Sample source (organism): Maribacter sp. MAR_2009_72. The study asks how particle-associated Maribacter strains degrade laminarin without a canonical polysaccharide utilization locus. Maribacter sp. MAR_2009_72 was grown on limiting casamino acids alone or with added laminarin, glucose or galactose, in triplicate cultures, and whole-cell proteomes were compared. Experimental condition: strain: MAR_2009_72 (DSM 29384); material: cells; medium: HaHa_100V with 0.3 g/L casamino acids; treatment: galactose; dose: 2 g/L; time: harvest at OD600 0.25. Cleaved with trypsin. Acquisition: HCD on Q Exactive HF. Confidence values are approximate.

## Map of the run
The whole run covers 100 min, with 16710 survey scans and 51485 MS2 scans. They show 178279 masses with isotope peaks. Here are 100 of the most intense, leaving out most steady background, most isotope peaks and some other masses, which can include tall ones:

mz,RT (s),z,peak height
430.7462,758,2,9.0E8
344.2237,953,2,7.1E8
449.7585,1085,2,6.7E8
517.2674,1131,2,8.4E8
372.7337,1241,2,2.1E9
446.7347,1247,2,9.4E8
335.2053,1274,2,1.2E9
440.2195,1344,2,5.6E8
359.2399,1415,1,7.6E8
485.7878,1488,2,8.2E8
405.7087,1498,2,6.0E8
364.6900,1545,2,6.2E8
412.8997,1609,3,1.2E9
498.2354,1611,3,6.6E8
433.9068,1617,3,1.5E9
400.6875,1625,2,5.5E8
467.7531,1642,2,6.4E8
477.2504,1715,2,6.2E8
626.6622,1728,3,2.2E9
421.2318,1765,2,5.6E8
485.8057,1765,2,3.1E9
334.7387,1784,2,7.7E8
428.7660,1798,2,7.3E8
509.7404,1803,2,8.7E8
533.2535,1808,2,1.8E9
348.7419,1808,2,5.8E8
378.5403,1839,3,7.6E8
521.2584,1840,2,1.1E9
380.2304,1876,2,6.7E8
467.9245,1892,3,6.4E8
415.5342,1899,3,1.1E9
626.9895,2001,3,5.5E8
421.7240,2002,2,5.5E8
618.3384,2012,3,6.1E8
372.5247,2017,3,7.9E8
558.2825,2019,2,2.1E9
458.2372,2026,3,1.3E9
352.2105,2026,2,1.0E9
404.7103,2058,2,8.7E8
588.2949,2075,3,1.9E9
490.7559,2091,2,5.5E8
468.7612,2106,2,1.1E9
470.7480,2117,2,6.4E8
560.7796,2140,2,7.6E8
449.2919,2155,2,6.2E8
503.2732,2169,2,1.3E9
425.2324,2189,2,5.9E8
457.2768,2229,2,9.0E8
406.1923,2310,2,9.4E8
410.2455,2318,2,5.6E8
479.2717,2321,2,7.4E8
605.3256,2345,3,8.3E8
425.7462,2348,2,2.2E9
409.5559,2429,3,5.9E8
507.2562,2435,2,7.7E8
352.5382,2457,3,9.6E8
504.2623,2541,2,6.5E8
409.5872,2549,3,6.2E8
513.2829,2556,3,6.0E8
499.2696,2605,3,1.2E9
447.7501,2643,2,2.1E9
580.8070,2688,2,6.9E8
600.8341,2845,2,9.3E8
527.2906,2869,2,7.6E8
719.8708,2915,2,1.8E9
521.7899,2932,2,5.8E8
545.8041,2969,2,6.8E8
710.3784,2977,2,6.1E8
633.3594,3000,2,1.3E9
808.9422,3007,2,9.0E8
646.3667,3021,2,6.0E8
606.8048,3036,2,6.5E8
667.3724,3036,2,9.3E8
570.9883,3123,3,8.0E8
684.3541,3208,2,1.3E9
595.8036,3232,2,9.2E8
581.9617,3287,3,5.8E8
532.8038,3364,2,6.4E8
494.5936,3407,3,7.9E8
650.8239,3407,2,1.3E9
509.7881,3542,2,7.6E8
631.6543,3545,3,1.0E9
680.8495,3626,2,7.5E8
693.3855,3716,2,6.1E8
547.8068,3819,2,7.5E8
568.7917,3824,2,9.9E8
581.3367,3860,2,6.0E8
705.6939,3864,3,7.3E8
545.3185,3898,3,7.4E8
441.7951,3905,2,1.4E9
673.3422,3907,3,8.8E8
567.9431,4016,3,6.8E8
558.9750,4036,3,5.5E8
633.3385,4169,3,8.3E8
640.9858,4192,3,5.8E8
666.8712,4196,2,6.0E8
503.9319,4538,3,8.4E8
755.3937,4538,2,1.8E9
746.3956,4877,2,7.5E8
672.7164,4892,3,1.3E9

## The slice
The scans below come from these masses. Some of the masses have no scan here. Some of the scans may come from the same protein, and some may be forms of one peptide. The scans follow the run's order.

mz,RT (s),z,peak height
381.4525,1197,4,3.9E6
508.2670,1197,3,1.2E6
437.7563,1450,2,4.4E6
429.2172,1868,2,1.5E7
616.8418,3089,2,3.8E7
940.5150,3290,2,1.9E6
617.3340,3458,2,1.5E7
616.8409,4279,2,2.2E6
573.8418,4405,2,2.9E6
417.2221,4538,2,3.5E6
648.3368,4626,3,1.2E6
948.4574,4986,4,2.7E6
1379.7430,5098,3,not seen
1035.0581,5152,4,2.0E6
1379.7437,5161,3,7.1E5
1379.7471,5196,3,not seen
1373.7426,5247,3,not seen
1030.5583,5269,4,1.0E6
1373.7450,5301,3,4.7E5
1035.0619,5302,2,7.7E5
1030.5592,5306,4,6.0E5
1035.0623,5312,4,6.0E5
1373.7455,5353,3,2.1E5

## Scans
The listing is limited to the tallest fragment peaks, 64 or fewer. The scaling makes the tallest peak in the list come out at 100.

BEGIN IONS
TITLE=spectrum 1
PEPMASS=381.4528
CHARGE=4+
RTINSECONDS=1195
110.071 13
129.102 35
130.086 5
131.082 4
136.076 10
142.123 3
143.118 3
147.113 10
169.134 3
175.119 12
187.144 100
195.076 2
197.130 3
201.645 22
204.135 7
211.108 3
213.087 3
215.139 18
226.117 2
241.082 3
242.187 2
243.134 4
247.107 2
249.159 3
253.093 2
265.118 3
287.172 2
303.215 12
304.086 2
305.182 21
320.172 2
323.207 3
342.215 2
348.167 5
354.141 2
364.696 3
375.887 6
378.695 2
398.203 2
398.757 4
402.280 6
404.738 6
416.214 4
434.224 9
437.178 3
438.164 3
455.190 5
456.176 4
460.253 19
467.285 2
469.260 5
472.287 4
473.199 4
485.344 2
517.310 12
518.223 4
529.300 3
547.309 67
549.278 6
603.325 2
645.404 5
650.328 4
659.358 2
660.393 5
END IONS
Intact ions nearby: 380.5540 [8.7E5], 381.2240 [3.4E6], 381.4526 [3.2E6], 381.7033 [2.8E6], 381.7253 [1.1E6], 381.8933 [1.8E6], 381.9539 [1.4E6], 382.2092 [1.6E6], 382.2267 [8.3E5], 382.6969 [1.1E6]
Annotated peaks: immonium Y at 136.076, y1 at 175.119, y3++ at 201.645, b2-NH3 at 241.082, y2 at 303.215, y5++ at 323.207, b3-H2O at 354.141, y3 at 402.280, y6++ at 404.738, b4-H2O at 455.190, b4-NH3 at 456.176, y7-H2O++ at 460.253, y7++ at 469.260, b4 at 473.199, y4 at 517.310, y5 at 645.404
Top candidate: QENTIEYKDVKR - 99%

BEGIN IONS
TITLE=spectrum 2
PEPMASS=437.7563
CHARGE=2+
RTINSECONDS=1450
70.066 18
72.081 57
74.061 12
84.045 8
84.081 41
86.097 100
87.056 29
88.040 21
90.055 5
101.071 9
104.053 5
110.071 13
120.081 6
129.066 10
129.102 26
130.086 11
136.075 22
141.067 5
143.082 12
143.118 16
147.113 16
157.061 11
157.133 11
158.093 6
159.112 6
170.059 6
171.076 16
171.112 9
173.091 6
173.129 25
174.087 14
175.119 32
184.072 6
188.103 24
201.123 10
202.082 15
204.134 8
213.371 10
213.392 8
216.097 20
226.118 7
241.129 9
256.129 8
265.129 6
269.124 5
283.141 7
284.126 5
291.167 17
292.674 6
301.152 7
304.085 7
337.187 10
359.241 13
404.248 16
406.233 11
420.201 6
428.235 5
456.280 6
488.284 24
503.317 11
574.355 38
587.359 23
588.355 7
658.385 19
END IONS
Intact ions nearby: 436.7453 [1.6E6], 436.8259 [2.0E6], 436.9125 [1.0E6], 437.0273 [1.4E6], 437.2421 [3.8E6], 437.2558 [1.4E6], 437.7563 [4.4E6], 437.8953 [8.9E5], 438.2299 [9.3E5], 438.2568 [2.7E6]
Annotated peaks: immonium V at 72.081, immonium K-NH3 at 84.081, immonium L/I at 86.097, a1 at 87.056, y1-H2O at 129.102, y1-NH3 at 130.086, y1 at 147.113, a2 at 174.087, b2-H2O at 184.072, b2 at 202.082, y2 at 204.134, b3-H2O at 283.141, b3-NH3 at 284.126, y3 at 291.167, b3 at 301.152, y4 at 404.248, y5 at 503.317, y6 at 574.355
Top candidate: NSVAVLSGK - 90%

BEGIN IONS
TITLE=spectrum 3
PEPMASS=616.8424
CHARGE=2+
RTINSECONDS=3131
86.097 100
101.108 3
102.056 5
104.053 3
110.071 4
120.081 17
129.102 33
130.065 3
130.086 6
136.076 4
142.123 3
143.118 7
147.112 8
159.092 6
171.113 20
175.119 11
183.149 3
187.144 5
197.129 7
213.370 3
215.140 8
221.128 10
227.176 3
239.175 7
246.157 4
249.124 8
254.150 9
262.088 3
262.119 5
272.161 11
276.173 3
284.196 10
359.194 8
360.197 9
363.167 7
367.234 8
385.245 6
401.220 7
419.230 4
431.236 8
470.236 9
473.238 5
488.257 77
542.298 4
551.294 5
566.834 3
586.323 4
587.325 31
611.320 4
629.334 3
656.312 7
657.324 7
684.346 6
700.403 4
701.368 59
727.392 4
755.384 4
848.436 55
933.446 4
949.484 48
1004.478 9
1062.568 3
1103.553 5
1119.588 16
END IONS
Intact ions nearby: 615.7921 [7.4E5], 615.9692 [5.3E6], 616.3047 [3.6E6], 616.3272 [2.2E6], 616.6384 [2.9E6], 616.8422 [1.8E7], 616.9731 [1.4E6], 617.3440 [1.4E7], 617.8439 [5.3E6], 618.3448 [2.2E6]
Annotated peaks: immonium L/I at 86.097, immonium F at 120.081, a2 at 143.118, b2 at 171.113, y1 at 175.119, internal-LT-CO at 187.144, internal-LT-H2O at 197.129, internal-LT at 215.140, internal-TF-CO at 221.128, y2 at 246.157, internal-TF at 249.124, internal-GLT-H2O at 254.150, internal-FN at 262.119, internal-GLT at 272.161, b3 at 284.196, y3 at 360.197, internal-TFN at 363.167, b4-H2O at 367.234, b4 at 385.245, internal-GLTF at 419.230, y4 at 431.236, y5 at 488.257, y11-H2O++ at 551.294, y6 at 587.325, b6-NH3 at 629.334, y7-NH3 at 684.346, y7 at 701.368, y8 at 848.436, y9 at 949.484, y10 at 1062.568, y11 at 1119.588
Top candidate: IGLTFNVGANAR - 99%

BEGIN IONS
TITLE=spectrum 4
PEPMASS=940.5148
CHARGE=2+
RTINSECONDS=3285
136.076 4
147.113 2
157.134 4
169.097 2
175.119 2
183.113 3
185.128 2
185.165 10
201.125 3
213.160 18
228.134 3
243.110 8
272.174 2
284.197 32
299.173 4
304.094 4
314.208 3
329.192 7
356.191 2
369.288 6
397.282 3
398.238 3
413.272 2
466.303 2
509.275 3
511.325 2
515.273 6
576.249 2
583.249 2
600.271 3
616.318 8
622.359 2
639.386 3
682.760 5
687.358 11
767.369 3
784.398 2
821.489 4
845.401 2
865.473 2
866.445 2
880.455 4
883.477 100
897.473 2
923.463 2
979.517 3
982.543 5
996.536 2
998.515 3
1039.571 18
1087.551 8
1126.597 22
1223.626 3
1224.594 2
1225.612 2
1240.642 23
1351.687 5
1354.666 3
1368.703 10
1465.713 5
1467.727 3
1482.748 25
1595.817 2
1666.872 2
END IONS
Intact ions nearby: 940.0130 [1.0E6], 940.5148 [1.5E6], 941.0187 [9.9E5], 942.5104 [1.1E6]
Annotated peaks: internal-AI-CO at 157.134, y1 at 175.119, internal-AI at 185.128, a2 at 185.165, b2 at 213.160, internal-QN at 243.110, y2 at 272.174, b3 at 284.197, y3 at 329.192, a4 at 369.288, b4 at 397.282, y4 at 515.273, y5 at 616.318, b6-H2O at 622.359, y6 at 687.358, y8-H2O at 865.473, y8-NH3 at 866.445, b9-H2O at 880.455, y8 at 883.477, b10-H2O at 979.517, y9 at 982.543, y10 at 1039.571, y11 at 1126.597, y12-NH3 at 1223.626, y12 at 1240.642, y13-NH3 at 1351.687, y13 at 1368.703, y14-H2O at 1465.713
Top candidate: LVAIDQNSGVPVATWGPR - 90%

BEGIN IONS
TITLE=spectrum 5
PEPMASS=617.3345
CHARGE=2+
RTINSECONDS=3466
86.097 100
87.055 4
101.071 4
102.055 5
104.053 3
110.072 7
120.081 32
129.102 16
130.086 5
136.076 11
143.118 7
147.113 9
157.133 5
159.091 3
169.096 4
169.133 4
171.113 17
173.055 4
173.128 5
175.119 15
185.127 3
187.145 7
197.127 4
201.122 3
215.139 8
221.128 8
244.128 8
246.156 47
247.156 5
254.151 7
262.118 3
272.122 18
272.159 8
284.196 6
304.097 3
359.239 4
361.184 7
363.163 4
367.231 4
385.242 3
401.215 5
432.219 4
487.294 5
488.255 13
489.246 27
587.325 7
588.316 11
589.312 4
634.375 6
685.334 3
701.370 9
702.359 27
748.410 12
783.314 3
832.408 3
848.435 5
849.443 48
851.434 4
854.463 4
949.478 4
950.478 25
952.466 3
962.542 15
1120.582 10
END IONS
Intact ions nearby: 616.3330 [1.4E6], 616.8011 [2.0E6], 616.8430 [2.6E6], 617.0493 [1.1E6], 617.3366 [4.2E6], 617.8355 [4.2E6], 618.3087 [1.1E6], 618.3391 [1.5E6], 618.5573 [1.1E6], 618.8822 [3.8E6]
Against scan 3, this peptide measures about 0.98 Da heavier. Shared peaks include that scan's b2, b3, b4, y1 and y2. Moved by the same mass: scan 3's y3 to 361.184, y4 to 432.219, y5 to 489.246, y6 to 588.316, y7 to 702.359.
Annotated peaks: immonium L/I at 86.097, immonium N at 87.055, immonium F at 120.081, a2 at 143.118, b2 at 171.113, y1 at 175.119, internal-LT-CO at 187.145, internal-LT-H2O at 197.127, internal-LT at 215.139, y2 at 246.156, internal-GLT-H2O at 254.151, internal-FN at 262.118, internal-GLT at 272.159, b3 at 284.196, y3 at 361.184, b4-H2O at 367.231, b4 at 385.242, y4 at 432.219, y5 at 489.246, y6 at 588.316, y7-NH3 at 685.334, y7 at 702.359, y8-NH3 at 832.408, y9 at 950.478, y11 at 1120.582
Top candidate: IGLTFNVGAN(deam)AR - 99%

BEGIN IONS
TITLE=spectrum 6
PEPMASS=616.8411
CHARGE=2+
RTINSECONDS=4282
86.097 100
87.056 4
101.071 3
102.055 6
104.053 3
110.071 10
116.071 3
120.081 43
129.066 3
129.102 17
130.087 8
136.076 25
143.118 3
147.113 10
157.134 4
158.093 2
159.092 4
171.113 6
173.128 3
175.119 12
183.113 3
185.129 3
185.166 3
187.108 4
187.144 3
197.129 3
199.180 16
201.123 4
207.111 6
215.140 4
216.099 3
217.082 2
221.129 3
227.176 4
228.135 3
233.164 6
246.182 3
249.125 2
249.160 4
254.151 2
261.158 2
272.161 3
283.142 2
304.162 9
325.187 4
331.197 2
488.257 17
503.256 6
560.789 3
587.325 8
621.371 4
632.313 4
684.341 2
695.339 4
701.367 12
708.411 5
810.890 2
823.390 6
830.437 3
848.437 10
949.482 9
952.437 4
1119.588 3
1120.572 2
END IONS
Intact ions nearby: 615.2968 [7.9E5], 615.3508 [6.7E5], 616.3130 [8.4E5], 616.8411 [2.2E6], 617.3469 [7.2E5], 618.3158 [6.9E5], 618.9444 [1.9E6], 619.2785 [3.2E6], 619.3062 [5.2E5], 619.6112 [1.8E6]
Same precursor as scan 3, but 19 min later. Recurring here: that scan's b2, y1, y5, y6, y7, y8, y9 and y11.
Annotated peaks: immonium L/I at 86.097, immonium N at 87.056, internal-GA-CO at 101.071, immonium F at 120.081, internal-GA at 129.066, a2 at 143.118, y1-NH3 at 158.093, b2 at 171.113, y1 at 175.119, internal-LT-CO at 187.144, internal-LT-H2O at 197.129, internal-LT at 215.140, internal-TF-CO at 221.129, internal-VGA at 228.135, internal-TF at 249.125, internal-GLT-H2O at 254.151, internal-GLT at 272.161, y5 at 488.257, y6 at 587.325, y7-NH3 at 684.341, y7 at 701.367, y8 at 848.437, y9 at 949.482, y11 at 1119.588
Top candidate: IGLTFNVGANAR - 99%

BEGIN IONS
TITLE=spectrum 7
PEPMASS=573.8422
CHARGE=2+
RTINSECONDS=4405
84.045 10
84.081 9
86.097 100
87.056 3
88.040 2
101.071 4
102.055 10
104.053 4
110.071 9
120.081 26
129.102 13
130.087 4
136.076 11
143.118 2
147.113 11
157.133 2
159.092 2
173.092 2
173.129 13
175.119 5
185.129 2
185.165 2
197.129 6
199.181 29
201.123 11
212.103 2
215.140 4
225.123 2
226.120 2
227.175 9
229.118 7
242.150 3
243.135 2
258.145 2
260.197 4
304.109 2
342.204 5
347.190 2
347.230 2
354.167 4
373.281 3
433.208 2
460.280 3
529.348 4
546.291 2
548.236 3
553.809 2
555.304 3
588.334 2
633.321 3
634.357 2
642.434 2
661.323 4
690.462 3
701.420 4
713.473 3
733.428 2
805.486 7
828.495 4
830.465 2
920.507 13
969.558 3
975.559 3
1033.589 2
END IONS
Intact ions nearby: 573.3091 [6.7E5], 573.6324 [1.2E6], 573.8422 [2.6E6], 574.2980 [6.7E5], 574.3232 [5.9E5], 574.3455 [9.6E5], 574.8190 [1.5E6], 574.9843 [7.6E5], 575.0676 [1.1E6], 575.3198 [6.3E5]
Annotated peaks: immonium K-NH3 at 84.081, immonium L/I at 86.097, immonium D at 88.040, immonium F at 120.081, y1-H2O at 129.102, y1-NH3 at 130.087, y1 at 147.113, a2 at 199.181, internal-LD-CO at 201.123, b2 at 227.175, internal-LD at 229.118, y2 at 260.197, b3 at 342.204, y3 at 373.281, internal-N(deam)GFL at 433.208, a6 at 633.321, b6 at 661.323, y6 at 690.462, y7 at 805.486, y8 at 920.507, y9 at 1033.589
Top candidate: ILDN(deam)GFLILK - 50% / LLDN(deam)GFLILK - 50%
Leucine and isoleucine cannot be told apart here.

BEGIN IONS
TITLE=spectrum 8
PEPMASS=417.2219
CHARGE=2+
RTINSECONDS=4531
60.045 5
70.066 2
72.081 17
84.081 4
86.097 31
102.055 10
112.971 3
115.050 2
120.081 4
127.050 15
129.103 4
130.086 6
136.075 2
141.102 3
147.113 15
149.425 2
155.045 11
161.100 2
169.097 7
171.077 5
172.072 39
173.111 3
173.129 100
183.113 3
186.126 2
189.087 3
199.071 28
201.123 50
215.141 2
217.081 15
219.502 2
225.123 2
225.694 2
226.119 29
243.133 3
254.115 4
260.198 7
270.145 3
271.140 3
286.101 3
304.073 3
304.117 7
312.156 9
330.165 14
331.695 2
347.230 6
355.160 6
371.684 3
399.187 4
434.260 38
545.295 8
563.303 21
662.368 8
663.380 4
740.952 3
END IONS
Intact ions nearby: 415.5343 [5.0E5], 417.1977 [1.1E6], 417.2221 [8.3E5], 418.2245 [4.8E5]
Annotated peaks: immonium S at 60.045, immonium V at 72.081, immonium K-NH3 at 84.081, immonium L/I at 86.097, immonium E at 102.055, y1-H2O at 129.103, y1-NH3 at 130.086, y1 at 147.113, b2-NH3 at 155.045, b2 at 172.072, b3-NH3 at 254.115, y2 at 260.198, b3 at 271.140, y6++ at 331.695, y3 at 347.230, y4 at 434.260, y5-H2O at 545.295, y5 at 563.303, y6 at 662.368
Top candidate: GNVESSLK - 99%

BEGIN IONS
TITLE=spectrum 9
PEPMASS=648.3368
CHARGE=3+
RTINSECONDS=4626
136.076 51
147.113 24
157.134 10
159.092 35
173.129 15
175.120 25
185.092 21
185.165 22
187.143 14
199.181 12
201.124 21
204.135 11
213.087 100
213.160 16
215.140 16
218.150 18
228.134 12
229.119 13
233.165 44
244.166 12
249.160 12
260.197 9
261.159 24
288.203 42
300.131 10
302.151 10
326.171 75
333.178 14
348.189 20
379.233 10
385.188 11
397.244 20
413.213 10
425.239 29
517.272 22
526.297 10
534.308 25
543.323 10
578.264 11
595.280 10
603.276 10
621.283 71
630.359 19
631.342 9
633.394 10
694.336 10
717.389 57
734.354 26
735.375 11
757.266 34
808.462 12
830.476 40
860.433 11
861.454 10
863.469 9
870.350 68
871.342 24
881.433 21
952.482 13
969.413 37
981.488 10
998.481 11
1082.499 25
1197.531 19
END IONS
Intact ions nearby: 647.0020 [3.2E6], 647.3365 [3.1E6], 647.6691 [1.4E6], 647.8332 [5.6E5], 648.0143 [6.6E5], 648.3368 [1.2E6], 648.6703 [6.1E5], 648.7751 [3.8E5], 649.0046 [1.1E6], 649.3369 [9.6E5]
Annotated peaks: no ion series assigned
Top candidate: no peptide assigned

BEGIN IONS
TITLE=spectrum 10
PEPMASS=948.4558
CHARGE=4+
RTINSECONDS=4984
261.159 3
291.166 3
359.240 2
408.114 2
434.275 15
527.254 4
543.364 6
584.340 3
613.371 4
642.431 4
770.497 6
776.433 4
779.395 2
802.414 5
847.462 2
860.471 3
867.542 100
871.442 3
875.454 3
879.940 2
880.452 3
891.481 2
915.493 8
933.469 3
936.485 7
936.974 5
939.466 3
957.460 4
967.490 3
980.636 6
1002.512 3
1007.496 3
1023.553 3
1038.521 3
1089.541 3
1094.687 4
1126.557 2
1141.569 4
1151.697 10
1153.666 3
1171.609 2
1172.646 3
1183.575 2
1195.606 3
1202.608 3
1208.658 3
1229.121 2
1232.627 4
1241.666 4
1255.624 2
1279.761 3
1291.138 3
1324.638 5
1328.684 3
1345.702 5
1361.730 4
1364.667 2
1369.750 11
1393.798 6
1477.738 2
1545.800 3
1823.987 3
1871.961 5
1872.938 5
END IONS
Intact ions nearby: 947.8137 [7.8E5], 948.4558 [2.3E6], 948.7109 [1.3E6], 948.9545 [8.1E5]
Annotated peaks: no ion series assigned
Top candidate: not identified

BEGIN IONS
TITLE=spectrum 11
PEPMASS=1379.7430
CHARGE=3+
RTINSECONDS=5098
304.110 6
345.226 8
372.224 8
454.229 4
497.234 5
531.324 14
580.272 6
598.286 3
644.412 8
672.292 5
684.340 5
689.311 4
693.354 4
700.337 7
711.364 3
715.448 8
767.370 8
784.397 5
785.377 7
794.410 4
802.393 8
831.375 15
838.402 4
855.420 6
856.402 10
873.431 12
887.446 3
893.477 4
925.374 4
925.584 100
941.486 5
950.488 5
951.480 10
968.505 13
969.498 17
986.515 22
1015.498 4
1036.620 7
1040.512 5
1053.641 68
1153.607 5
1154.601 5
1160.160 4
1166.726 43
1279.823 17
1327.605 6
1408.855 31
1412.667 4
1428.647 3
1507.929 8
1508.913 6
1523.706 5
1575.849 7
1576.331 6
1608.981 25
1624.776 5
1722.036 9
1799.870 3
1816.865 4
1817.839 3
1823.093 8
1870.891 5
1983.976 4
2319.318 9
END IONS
Annotated peaks: y3 at 345.226, internal-PAGVE at 454.229, internal-PGDNL at 497.234, y5 at 531.324, internal-PGDNLT at 598.286, y6 at 644.412, b7-NH3 at 672.292, b7 at 689.311, y7 at 715.448, b8-H2O at 784.397, b8-NH3 at 785.377, b8 at 802.393, b9-H2O at 855.420, b9-NH3 at 856.402, b9 at 873.431, y9 at 925.584, b10-H2O at 968.505, b10-NH3 at 969.498, b10 at 986.515, y10-NH3 at 1036.620, y10 at 1053.641, b12 at 1154.601, y22++ at 1160.160, y11 at 1166.726, y12 at 1279.823, y13 at 1408.855, y14 at 1507.929, y15 at 1608.981, y16 at 1722.036, b18-NH3 at 1799.870, b18 at 1816.865, y17 at 1823.093, y22 at 2319.318
Top candidate: TTDVTGNIALPAGVEMVM(ox)PGDNLTITVELIQPIALSVGLR isolated at M+2 - 50% / TTDVTGNIALPAGVEM(ox)VMPGDNLTITVELIQPIALSVGLR isolated at M+2 - 35%
Positional isomers that this scan does not fully resolve.

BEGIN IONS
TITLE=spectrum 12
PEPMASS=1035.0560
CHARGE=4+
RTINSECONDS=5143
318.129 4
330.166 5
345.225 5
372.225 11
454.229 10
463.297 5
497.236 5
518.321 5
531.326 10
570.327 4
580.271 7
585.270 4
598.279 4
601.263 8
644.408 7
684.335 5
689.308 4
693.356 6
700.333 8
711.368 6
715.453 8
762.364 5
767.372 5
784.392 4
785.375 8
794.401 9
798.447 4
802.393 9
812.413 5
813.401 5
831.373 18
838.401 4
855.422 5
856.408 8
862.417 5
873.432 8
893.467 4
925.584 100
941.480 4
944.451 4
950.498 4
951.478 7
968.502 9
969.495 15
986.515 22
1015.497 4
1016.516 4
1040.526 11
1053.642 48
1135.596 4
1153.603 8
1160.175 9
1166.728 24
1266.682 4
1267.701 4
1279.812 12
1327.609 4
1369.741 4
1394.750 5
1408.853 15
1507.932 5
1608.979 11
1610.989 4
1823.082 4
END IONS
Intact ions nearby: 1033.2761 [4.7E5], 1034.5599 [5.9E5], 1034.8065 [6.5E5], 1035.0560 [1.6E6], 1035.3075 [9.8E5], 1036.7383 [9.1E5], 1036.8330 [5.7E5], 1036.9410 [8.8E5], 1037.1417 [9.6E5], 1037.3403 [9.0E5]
Annotated peaks: b3 at 318.129, internal-TVE at 330.166, y3 at 345.225, internal-PAGVE at 454.229, y9++ at 463.297, internal-PGDNL at 497.236, y10-H2O++ at 518.321, y5 at 531.326, internal-PAGVEM(ox) at 601.263, y6 at 644.408, b7 at 689.308, y7 at 715.453, b8-H2O at 784.392, b8-NH3 at 785.375, b8 at 802.393, b9-H2O at 855.422, b9-NH3 at 856.408, b9 at 873.432, y9 at 925.584, b10-H2O at 968.502, b10-NH3 at 969.495, b10 at 986.515, y10 at 1053.642, y22++ at 1160.175, y11 at 1166.728, y12 at 1279.812, y13 at 1408.853, y14 at 1507.932, y15 at 1608.979, y17 at 1823.082
Top candidate: TTDVTGNIALPAGVEM(ox)VMPGDNLTITVELIQPIALSVGLR isolated at M+2 - 30% / TTDVTGNIALPAGVEMVM(ox)PGDNLTITVELIQPIALSVGLR isolated at M+2 - 30% / TTDVTGNIALPSGVEMVMPGDNLTITVELIQPIALSVGLR isolated at M+2 - 25%

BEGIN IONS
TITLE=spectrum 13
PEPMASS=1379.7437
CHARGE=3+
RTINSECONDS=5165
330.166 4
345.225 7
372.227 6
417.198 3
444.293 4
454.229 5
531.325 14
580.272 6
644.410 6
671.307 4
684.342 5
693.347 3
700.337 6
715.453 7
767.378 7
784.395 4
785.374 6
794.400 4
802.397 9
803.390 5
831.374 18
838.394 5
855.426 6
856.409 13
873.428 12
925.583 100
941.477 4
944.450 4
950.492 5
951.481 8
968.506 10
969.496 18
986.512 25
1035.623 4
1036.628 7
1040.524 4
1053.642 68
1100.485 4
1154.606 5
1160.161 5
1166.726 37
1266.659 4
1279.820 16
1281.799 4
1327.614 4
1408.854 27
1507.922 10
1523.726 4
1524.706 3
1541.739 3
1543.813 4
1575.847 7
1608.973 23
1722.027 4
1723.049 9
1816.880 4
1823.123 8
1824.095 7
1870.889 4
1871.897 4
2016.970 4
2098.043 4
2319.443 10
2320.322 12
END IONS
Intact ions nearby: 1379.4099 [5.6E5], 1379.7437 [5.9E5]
Annotated peaks: internal-N(deam)LT at 330.166, y3 at 345.225, b4 at 417.198, y4 at 444.293, internal-PAGVE at 454.229, y5 at 531.325, y6 at 644.410, b7-H2O at 671.307, y7 at 715.453, b8-NH3 at 785.374, b8 at 802.397, b9-H2O at 855.426, b9-NH3 at 856.409, b9 at 873.428, y9 at 925.583, b10-H2O at 968.506, b10-NH3 at 969.496, b10 at 986.512, y10-H2O at 1035.623, y10-H2O isotope at 1036.628, y10 at 1053.642, b12 at 1154.606, y11 at 1166.726, y12 at 1279.820, y13 at 1408.854, y14 at 1507.922, y30++ at 1575.847, y15 at 1608.973, b18 at 1816.880, y22 at 2320.322
Top candidate: TTDVTGNIALPAGVEMVM(ox)PGDN(deam)LTITVELIQPIALSVGLR isolated at M+1 - 35% / TTDVTGNIALPAGVEMVM(ox)PGDNLTITVELIQPIALSVGLR isolated at M+2 - 30% / TTDVTGNIALPAGVEM(ox)VMPGDNLTITVELIQPIALSVGLR isolated at M+2 - 25%

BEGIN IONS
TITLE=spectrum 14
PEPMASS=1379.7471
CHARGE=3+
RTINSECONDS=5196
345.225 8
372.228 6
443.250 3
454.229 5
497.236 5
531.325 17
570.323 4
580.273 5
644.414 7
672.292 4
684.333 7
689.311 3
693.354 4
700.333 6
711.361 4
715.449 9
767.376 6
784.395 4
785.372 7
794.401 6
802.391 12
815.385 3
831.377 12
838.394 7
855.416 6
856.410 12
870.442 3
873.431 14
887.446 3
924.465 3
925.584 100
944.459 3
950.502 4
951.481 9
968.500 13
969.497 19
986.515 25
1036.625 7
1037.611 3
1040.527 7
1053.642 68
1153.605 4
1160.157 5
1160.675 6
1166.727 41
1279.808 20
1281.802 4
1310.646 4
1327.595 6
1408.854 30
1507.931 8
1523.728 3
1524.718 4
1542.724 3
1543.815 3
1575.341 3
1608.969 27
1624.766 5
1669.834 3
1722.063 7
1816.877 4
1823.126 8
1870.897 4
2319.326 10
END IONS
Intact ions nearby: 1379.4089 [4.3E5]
Annotated peaks: y3 at 345.225, internal-ITVE at 443.250, internal-PAGVE at 454.229, internal-PGDNL at 497.236, y5 at 531.325, y6 at 644.414, b7 at 689.311, y7 at 715.449, b8-NH3 at 785.372, b8 at 802.391, b9-H2O at 855.416, b9-NH3 at 856.410, b9 at 873.431, y9 at 925.584, b10-H2O at 968.500, b10-NH3 at 969.497, b10 at 986.515, y10-NH3 at 1036.625, y10 at 1053.642, y22++ at 1160.157, y11 at 1166.727, y12 at 1279.808, y13 at 1408.854, y14 at 1507.931, y30++ at 1575.341, y15 at 1608.969, b17 at 1669.834, y16 at 1722.063, b18 at 1816.877, y22 at 2319.326
Top candidate: TTDVTGNIALPAGVEMVM(ox)PGDNLTITVELIQPIALSVGLR isolated at M+2 - 60% / TTDVTGNIALPAGVEM(ox)VMPGDNLTITVELIQPIALSVGLR isolated at M+2 - 15% / TTDVTGNIALPSGVEMVMPGDNLTITVELIQPIALSVGLR isolated at M+2 - 10%

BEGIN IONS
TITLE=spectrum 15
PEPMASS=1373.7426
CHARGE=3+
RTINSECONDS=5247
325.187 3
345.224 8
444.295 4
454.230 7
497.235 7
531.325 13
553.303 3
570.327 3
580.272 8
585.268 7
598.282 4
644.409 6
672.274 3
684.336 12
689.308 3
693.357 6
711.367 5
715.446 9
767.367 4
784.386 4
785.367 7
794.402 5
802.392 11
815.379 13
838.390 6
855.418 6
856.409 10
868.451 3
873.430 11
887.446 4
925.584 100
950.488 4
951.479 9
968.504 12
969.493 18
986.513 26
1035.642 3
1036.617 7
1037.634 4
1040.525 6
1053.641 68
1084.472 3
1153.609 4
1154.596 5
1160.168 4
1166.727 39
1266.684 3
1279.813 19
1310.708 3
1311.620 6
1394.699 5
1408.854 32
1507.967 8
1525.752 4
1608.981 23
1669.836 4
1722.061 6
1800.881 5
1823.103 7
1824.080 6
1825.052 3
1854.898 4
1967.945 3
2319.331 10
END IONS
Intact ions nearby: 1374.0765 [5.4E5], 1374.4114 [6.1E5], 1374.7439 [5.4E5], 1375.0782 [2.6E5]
Annotated peaks: internal-PAGV at 325.187, y3 at 345.224, y4 at 444.295, internal-PAGVE at 454.230, internal-PGDNL at 497.235, y5 at 531.325, internal-PAGVEM at 585.268, internal-PGDNLT at 598.282, y6 at 644.409, b7 at 689.308, y7 at 715.446, b8-H2O at 784.386, b8-NH3 at 785.367, b8 at 802.392, b9-H2O at 855.418, b9-NH3 at 856.409, b9 at 873.430, y9 at 925.584, b10-H2O at 968.504, b10-NH3 at 969.493, b10 at 986.513, y10-H2O at 1035.642, y10-NH3 at 1036.617, y10 at 1053.641, b12 at 1154.596, y22++ at 1160.168, y11 at 1166.727, y12 at 1279.813, b14 at 1310.708, y13 at 1408.854, y15 at 1608.981, b17 at 1669.836, y16 at 1722.061, b18 at 1800.881, y17 at 1823.103, y22 at 2319.331
Top candidate: TTDVTGNIALPAGVEMVMPGDNLTITVELIQPIALSVGLR - 99%

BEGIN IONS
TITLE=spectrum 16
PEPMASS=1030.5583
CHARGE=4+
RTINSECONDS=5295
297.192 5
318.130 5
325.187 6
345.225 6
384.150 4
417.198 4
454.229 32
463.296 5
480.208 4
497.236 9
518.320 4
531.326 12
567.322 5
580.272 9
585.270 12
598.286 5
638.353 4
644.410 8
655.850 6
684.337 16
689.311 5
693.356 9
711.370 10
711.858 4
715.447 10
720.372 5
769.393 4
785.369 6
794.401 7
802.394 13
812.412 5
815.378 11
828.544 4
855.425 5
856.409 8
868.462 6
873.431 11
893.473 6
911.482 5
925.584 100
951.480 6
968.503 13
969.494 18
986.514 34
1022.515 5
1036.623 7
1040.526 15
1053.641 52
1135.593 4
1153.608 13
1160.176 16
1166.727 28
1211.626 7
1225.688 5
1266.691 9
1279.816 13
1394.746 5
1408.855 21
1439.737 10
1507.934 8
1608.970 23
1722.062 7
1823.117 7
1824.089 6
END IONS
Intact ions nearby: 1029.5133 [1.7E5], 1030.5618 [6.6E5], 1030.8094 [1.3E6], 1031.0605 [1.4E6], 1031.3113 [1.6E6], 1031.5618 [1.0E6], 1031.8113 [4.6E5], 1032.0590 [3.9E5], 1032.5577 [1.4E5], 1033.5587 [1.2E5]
Same neutral mass as scan 15, at another charge. Shared peaks include that scan's y10, y11, y12, y13, y15, y16, y17 and y22++.
Annotated peaks: b3 at 318.130, internal-PAGV at 325.187, y3 at 345.225, internal-PGDN at 384.150, b4 at 417.198, internal-PAGVE at 454.229, y9++ at 463.296, internal-PGDNL at 497.236, y10-H2O++ at 518.320, y5 at 531.326, internal-PAGVEM at 585.270, internal-PGDNLT at 598.286, y6 at 644.410, b7 at 689.311, y7 at 715.447, b8-NH3 at 785.369, b8 at 802.394, b9-H2O at 855.425, b9-NH3 at 856.409, b9 at 873.431, y9 at 925.584, b10-H2O at 968.503, b10-NH3 at 969.494, b10 at 986.514, y10-NH3 at 1036.623, y10 at 1053.641, y22++ at 1160.176, y11 at 1166.727, b13 at 1211.626, y23++ at 1225.688, y12 at 1279.816, y13 at 1408.855, b15 at 1439.737, y14 at 1507.934, y15 at 1608.970, y16 at 1722.062, y17 at 1823.117
Top candidate: TTDVTGNIALPAGVEMVMPGDNLTITVELIQPIALSVGLR - 99%

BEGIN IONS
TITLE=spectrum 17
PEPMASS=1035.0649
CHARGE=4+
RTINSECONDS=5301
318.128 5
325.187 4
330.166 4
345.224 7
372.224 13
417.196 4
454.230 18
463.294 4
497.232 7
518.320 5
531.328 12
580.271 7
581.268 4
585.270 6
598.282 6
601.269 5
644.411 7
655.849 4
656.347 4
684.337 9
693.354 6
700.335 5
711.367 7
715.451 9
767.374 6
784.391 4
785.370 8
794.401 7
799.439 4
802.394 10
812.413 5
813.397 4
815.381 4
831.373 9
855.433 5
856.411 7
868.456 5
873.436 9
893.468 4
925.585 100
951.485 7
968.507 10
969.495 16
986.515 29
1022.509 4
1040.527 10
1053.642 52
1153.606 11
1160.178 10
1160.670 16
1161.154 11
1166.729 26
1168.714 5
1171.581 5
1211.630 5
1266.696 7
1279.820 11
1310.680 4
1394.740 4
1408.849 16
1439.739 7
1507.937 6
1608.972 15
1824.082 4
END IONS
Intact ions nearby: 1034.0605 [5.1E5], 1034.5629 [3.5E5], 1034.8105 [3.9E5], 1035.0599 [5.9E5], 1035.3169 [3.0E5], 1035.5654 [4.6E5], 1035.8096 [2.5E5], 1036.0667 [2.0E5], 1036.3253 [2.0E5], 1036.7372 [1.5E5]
Annotated peaks: b3 at 318.128, internal-PAGV at 325.187, internal-TVE at 330.166, y3 at 345.224, b4 at 417.196, internal-PAGVE at 454.230, y9++ at 463.294, y10-H2O++ at 518.320, y5 at 531.328, internal-PAGVEM at 585.270, internal-PGDNLT at 598.282, y6 at 644.411, y7 at 715.451, b8-H2O at 784.391, b8-NH3 at 785.370, b8 at 802.394, b9-H2O at 855.433, b9-NH3 at 856.411, b9 at 873.436, y9 at 925.585, b10-H2O at 968.507, b10-NH3 at 969.495, b10 at 986.515, y10 at 1053.642, y22++ at 1160.178, y22++ isotope at 1160.670, y11 at 1166.729, b13 at 1211.630, y12 at 1279.820, b14 at 1310.680, y13 at 1408.849, b15 at 1439.739, y14 at 1507.937, y15 at 1608.972
Top candidate: TTDVTGNIALPAGVEMVM(ox)PGDNLTITVELIQPIALSVGLR isolated at M+2 - 45% / TTDVTGNIALPAGVEM(ox)VMPGDNLTITVELIQPIALSVGLR isolated at M+2 - 40% / TTDVTGNIALPAGVEM(ox)VMPGDN(deam)LTITVELIQPIALSVGLR isolated at M+1 - 10%

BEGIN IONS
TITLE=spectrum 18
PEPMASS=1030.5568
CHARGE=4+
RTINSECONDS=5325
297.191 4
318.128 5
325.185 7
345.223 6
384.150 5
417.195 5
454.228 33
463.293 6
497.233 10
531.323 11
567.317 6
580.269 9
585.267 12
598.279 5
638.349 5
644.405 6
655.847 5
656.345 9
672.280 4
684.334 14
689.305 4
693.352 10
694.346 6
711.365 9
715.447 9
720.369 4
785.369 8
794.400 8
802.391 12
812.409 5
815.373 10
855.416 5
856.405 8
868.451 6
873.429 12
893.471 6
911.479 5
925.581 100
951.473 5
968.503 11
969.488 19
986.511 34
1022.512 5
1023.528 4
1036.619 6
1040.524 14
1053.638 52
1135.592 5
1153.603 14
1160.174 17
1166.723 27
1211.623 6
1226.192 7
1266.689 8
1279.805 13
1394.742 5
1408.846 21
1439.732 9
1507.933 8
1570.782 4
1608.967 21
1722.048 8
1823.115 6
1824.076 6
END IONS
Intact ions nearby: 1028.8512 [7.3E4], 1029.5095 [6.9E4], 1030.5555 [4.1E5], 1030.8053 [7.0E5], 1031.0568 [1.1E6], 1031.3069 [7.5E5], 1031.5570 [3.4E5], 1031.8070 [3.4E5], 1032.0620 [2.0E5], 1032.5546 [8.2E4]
Same precursor as scan 16. Shared peaks include scan 16's y9++, y10, y11, y12, y13, y15, y16 and y22++.
Annotated peaks: b3 at 318.128, internal-PAGV at 325.185, y3 at 345.223, internal-PGDN at 384.150, b4 at 417.195, internal-PAGVE at 454.228, y9++ at 463.293, internal-PGDNL at 497.233, y5 at 531.323, internal-PAGVEM at 585.267, internal-PGDNLT at 598.279, y6 at 644.405, b7-NH3 at 672.280, b7 at 689.305, y7 at 715.447, b8-NH3 at 785.369, b8 at 802.391, b9-H2O at 855.416, b9-NH3 at 856.405, b9 at 873.429, y9 at 925.581, b10-H2O at 968.503, b10-NH3 at 969.488, b10 at 986.511, y10-NH3 at 1036.619, y10 at 1053.638, y22++ at 1160.174, y11 at 1166.723, b13 at 1211.623, y12 at 1279.805, y13 at 1408.846, b15 at 1439.732, b16 at 1570.782, y15 at 1608.967, y16 at 1722.048
Top candidate: TTDVTGNIALPAGVEMVMPGDNLTITVELIQPIALSVGLR - 99%

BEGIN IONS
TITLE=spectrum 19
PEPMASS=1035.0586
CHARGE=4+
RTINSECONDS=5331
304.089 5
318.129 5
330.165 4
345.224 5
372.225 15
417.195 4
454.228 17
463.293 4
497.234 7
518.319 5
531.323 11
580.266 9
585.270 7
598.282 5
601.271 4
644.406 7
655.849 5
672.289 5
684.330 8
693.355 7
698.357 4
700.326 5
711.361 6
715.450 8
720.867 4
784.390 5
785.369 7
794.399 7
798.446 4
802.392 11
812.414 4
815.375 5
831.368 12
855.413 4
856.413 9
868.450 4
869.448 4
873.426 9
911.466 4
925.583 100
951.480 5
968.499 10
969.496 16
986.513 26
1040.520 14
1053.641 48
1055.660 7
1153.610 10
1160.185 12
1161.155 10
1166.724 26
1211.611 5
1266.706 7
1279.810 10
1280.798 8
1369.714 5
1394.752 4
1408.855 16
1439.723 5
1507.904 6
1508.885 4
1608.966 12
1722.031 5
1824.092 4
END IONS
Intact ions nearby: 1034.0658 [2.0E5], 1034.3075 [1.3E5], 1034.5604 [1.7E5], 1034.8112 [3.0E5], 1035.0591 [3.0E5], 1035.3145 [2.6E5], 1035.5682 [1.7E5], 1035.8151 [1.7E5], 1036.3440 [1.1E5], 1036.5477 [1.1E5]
Annotated peaks: b3 at 318.129, internal-TVE at 330.165, y3 at 345.224, b4 at 417.195, internal-PAGVE at 454.228, y9++ at 463.293, internal-PGDNL at 497.234, y10-H2O++ at 518.319, y5 at 531.323, internal-PAGVEM at 585.270, internal-PGDNLT at 598.282, y6 at 644.406, b7-NH3 at 672.289, y7 at 715.450, b8-H2O at 784.390, b8-NH3 at 785.369, b8 at 802.392, b9-H2O at 855.413, b9-NH3 at 856.413, b9 at 873.426, y9 at 925.583, b10-H2O at 968.499, b10-NH3 at 969.496, b10 at 986.513, y10 at 1053.641, y11 at 1166.724, b13 at 1211.611, y12 at 1279.810, y13 at 1408.855, b15 at 1439.723, y14 at 1507.904, y15 at 1608.966, y16 at 1722.031
Top candidate: TTDVTGNIALPAGVEMVM(ox)PGDNLTITVELIQPIALSVGLR isolated at M+2 - 50% / TTDVTGNIALPAGVEM(ox)VMPGDNLTITVELIQPIALSVGLR isolated at M+2 - 45%
Positional isomers that this scan does not fully resolve.

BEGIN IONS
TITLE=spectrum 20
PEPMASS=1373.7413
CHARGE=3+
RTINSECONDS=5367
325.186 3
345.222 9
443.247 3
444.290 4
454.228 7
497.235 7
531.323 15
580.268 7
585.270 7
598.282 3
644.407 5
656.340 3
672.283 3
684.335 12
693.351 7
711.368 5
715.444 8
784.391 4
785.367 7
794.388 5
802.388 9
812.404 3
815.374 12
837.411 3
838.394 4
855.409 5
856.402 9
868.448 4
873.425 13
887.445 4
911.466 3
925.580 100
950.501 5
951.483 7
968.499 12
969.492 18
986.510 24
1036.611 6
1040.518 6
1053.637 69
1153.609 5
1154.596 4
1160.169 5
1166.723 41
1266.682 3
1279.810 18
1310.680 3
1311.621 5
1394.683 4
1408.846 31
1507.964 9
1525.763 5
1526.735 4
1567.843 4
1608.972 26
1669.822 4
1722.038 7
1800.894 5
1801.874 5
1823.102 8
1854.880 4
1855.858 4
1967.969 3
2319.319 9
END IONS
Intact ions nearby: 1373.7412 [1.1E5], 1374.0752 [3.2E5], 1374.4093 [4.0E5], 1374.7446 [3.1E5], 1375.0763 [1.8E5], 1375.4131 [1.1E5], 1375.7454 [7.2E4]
Same neutral mass as scan 16, at another charge. Recurring here: that scan's y10, y11, y12, y13, y15, y16, y17 and y22++.
Annotated peaks: internal-PAGV at 325.186, y3 at 345.222, internal-ITVE at 443.247, y4 at 444.290, internal-PAGVE at 454.228, internal-PGDNL at 497.235, y5 at 531.323, internal-PAGVEM at 585.270, internal-PGDNLT at 598.282, y6 at 644.407, b7-NH3 at 672.283, y7 at 715.444, b8-H2O at 784.391, b8-NH3 at 785.367, b8 at 802.388, b9-H2O at 855.409, b9-NH3 at 856.402, b9 at 873.425, y9 at 925.580, b10-H2O at 968.499, b10-NH3 at 969.492, b10 at 986.510, y10-NH3 at 1036.611, y10 at 1053.637, b12 at 1154.596, y22++ at 1160.169, y11 at 1166.723, y12 at 1279.810, b14 at 1310.680, y13 at 1408.846, y15 at 1608.972, b17 at 1669.822, y16 at 1722.038, b18 at 1800.894, y17 at 1823.102, y22 at 2319.319
Top candidate: TTDVTGNIALPAGVEMVMPGDNLTITVELIQPIALSVGLR - 99%

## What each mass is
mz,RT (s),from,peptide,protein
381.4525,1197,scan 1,QENTIEYKDVKR,-
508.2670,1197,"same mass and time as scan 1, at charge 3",QENTIEYKDVKR,-
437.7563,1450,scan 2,NSVAVLSGK,Acyl-CoA reductase (LuxC) (A0ABY0UEA4)
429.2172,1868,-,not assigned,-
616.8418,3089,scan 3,IGLTFNVGANAR,-
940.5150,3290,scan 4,LVAIDQNSGVPVATWGPR,-
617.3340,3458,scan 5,IGLTFNVGAN(deam)AR,-
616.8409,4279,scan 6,IGLTFNVGANAR,-
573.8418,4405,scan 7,ILDN(deam)GFLILK (I or L uncertain),Acyl-CoA reductase (LuxC) (A0ABY0UEA4)
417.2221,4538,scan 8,GNVESSLK,-
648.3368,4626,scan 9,not assigned,-
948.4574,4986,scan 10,not assigned,-
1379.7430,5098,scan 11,TTDVTGNIALPAGVEMVM(ox)PGDNLTITVELIQPIALSVGLR isolated at M+2 (site uncertain),-
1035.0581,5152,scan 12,TTDVTGNIALPAGVEM(ox)VMPGDNLTITVELIQPIALSVGLR isolated at M+2 (only a guess),-
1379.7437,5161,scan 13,TTDVTGNIALPAGVEMVM(ox)PGDN(deam)LTITVELIQPIALSVGLR isolated at M+1 (modification uncertain),-
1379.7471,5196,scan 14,TTDVTGNIALPAGVEMVM(ox)PGDNLTITVELIQPIALSVGLR isolated at M+2 (uncertain),-
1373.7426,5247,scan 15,TTDVTGNIALPAGVEMVMPGDNLTITVELIQPIALSVGLR,-
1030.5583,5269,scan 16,TTDVTGNIALPAGVEMVMPGDNLTITVELIQPIALSVGLR,-
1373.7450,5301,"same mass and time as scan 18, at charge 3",TTDVTGNIALPAGVEMVMPGDNLTITVELIQPIALSVGLR,-
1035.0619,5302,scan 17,TTDVTGNIALPAGVEMVM(ox)PGDNLTITVELIQPIALSVGLR isolated at M+2 (modification uncertain),-
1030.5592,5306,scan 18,TTDVTGNIALPAGVEMVMPGDNLTITVELIQPIALSVGLR,-
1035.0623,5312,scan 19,TTDVTGNIALPAGVEMVM(ox)PGDNLTITVELIQPIALSVGLR isolated at M+2 (site uncertain),-
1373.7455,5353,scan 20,TTDVTGNIALPAGVEMVMPGDNLTITVELIQPIALSVGLR,-

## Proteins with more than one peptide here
- Scans 2 and 7: 2 peptides of Acyl-CoA reductase (LuxC) (SAMN05192545_1579, A0ABY0UEA4, Maribacter dokdonensis). These scans cover residues 191-199 and 271-280 of its 356 residues.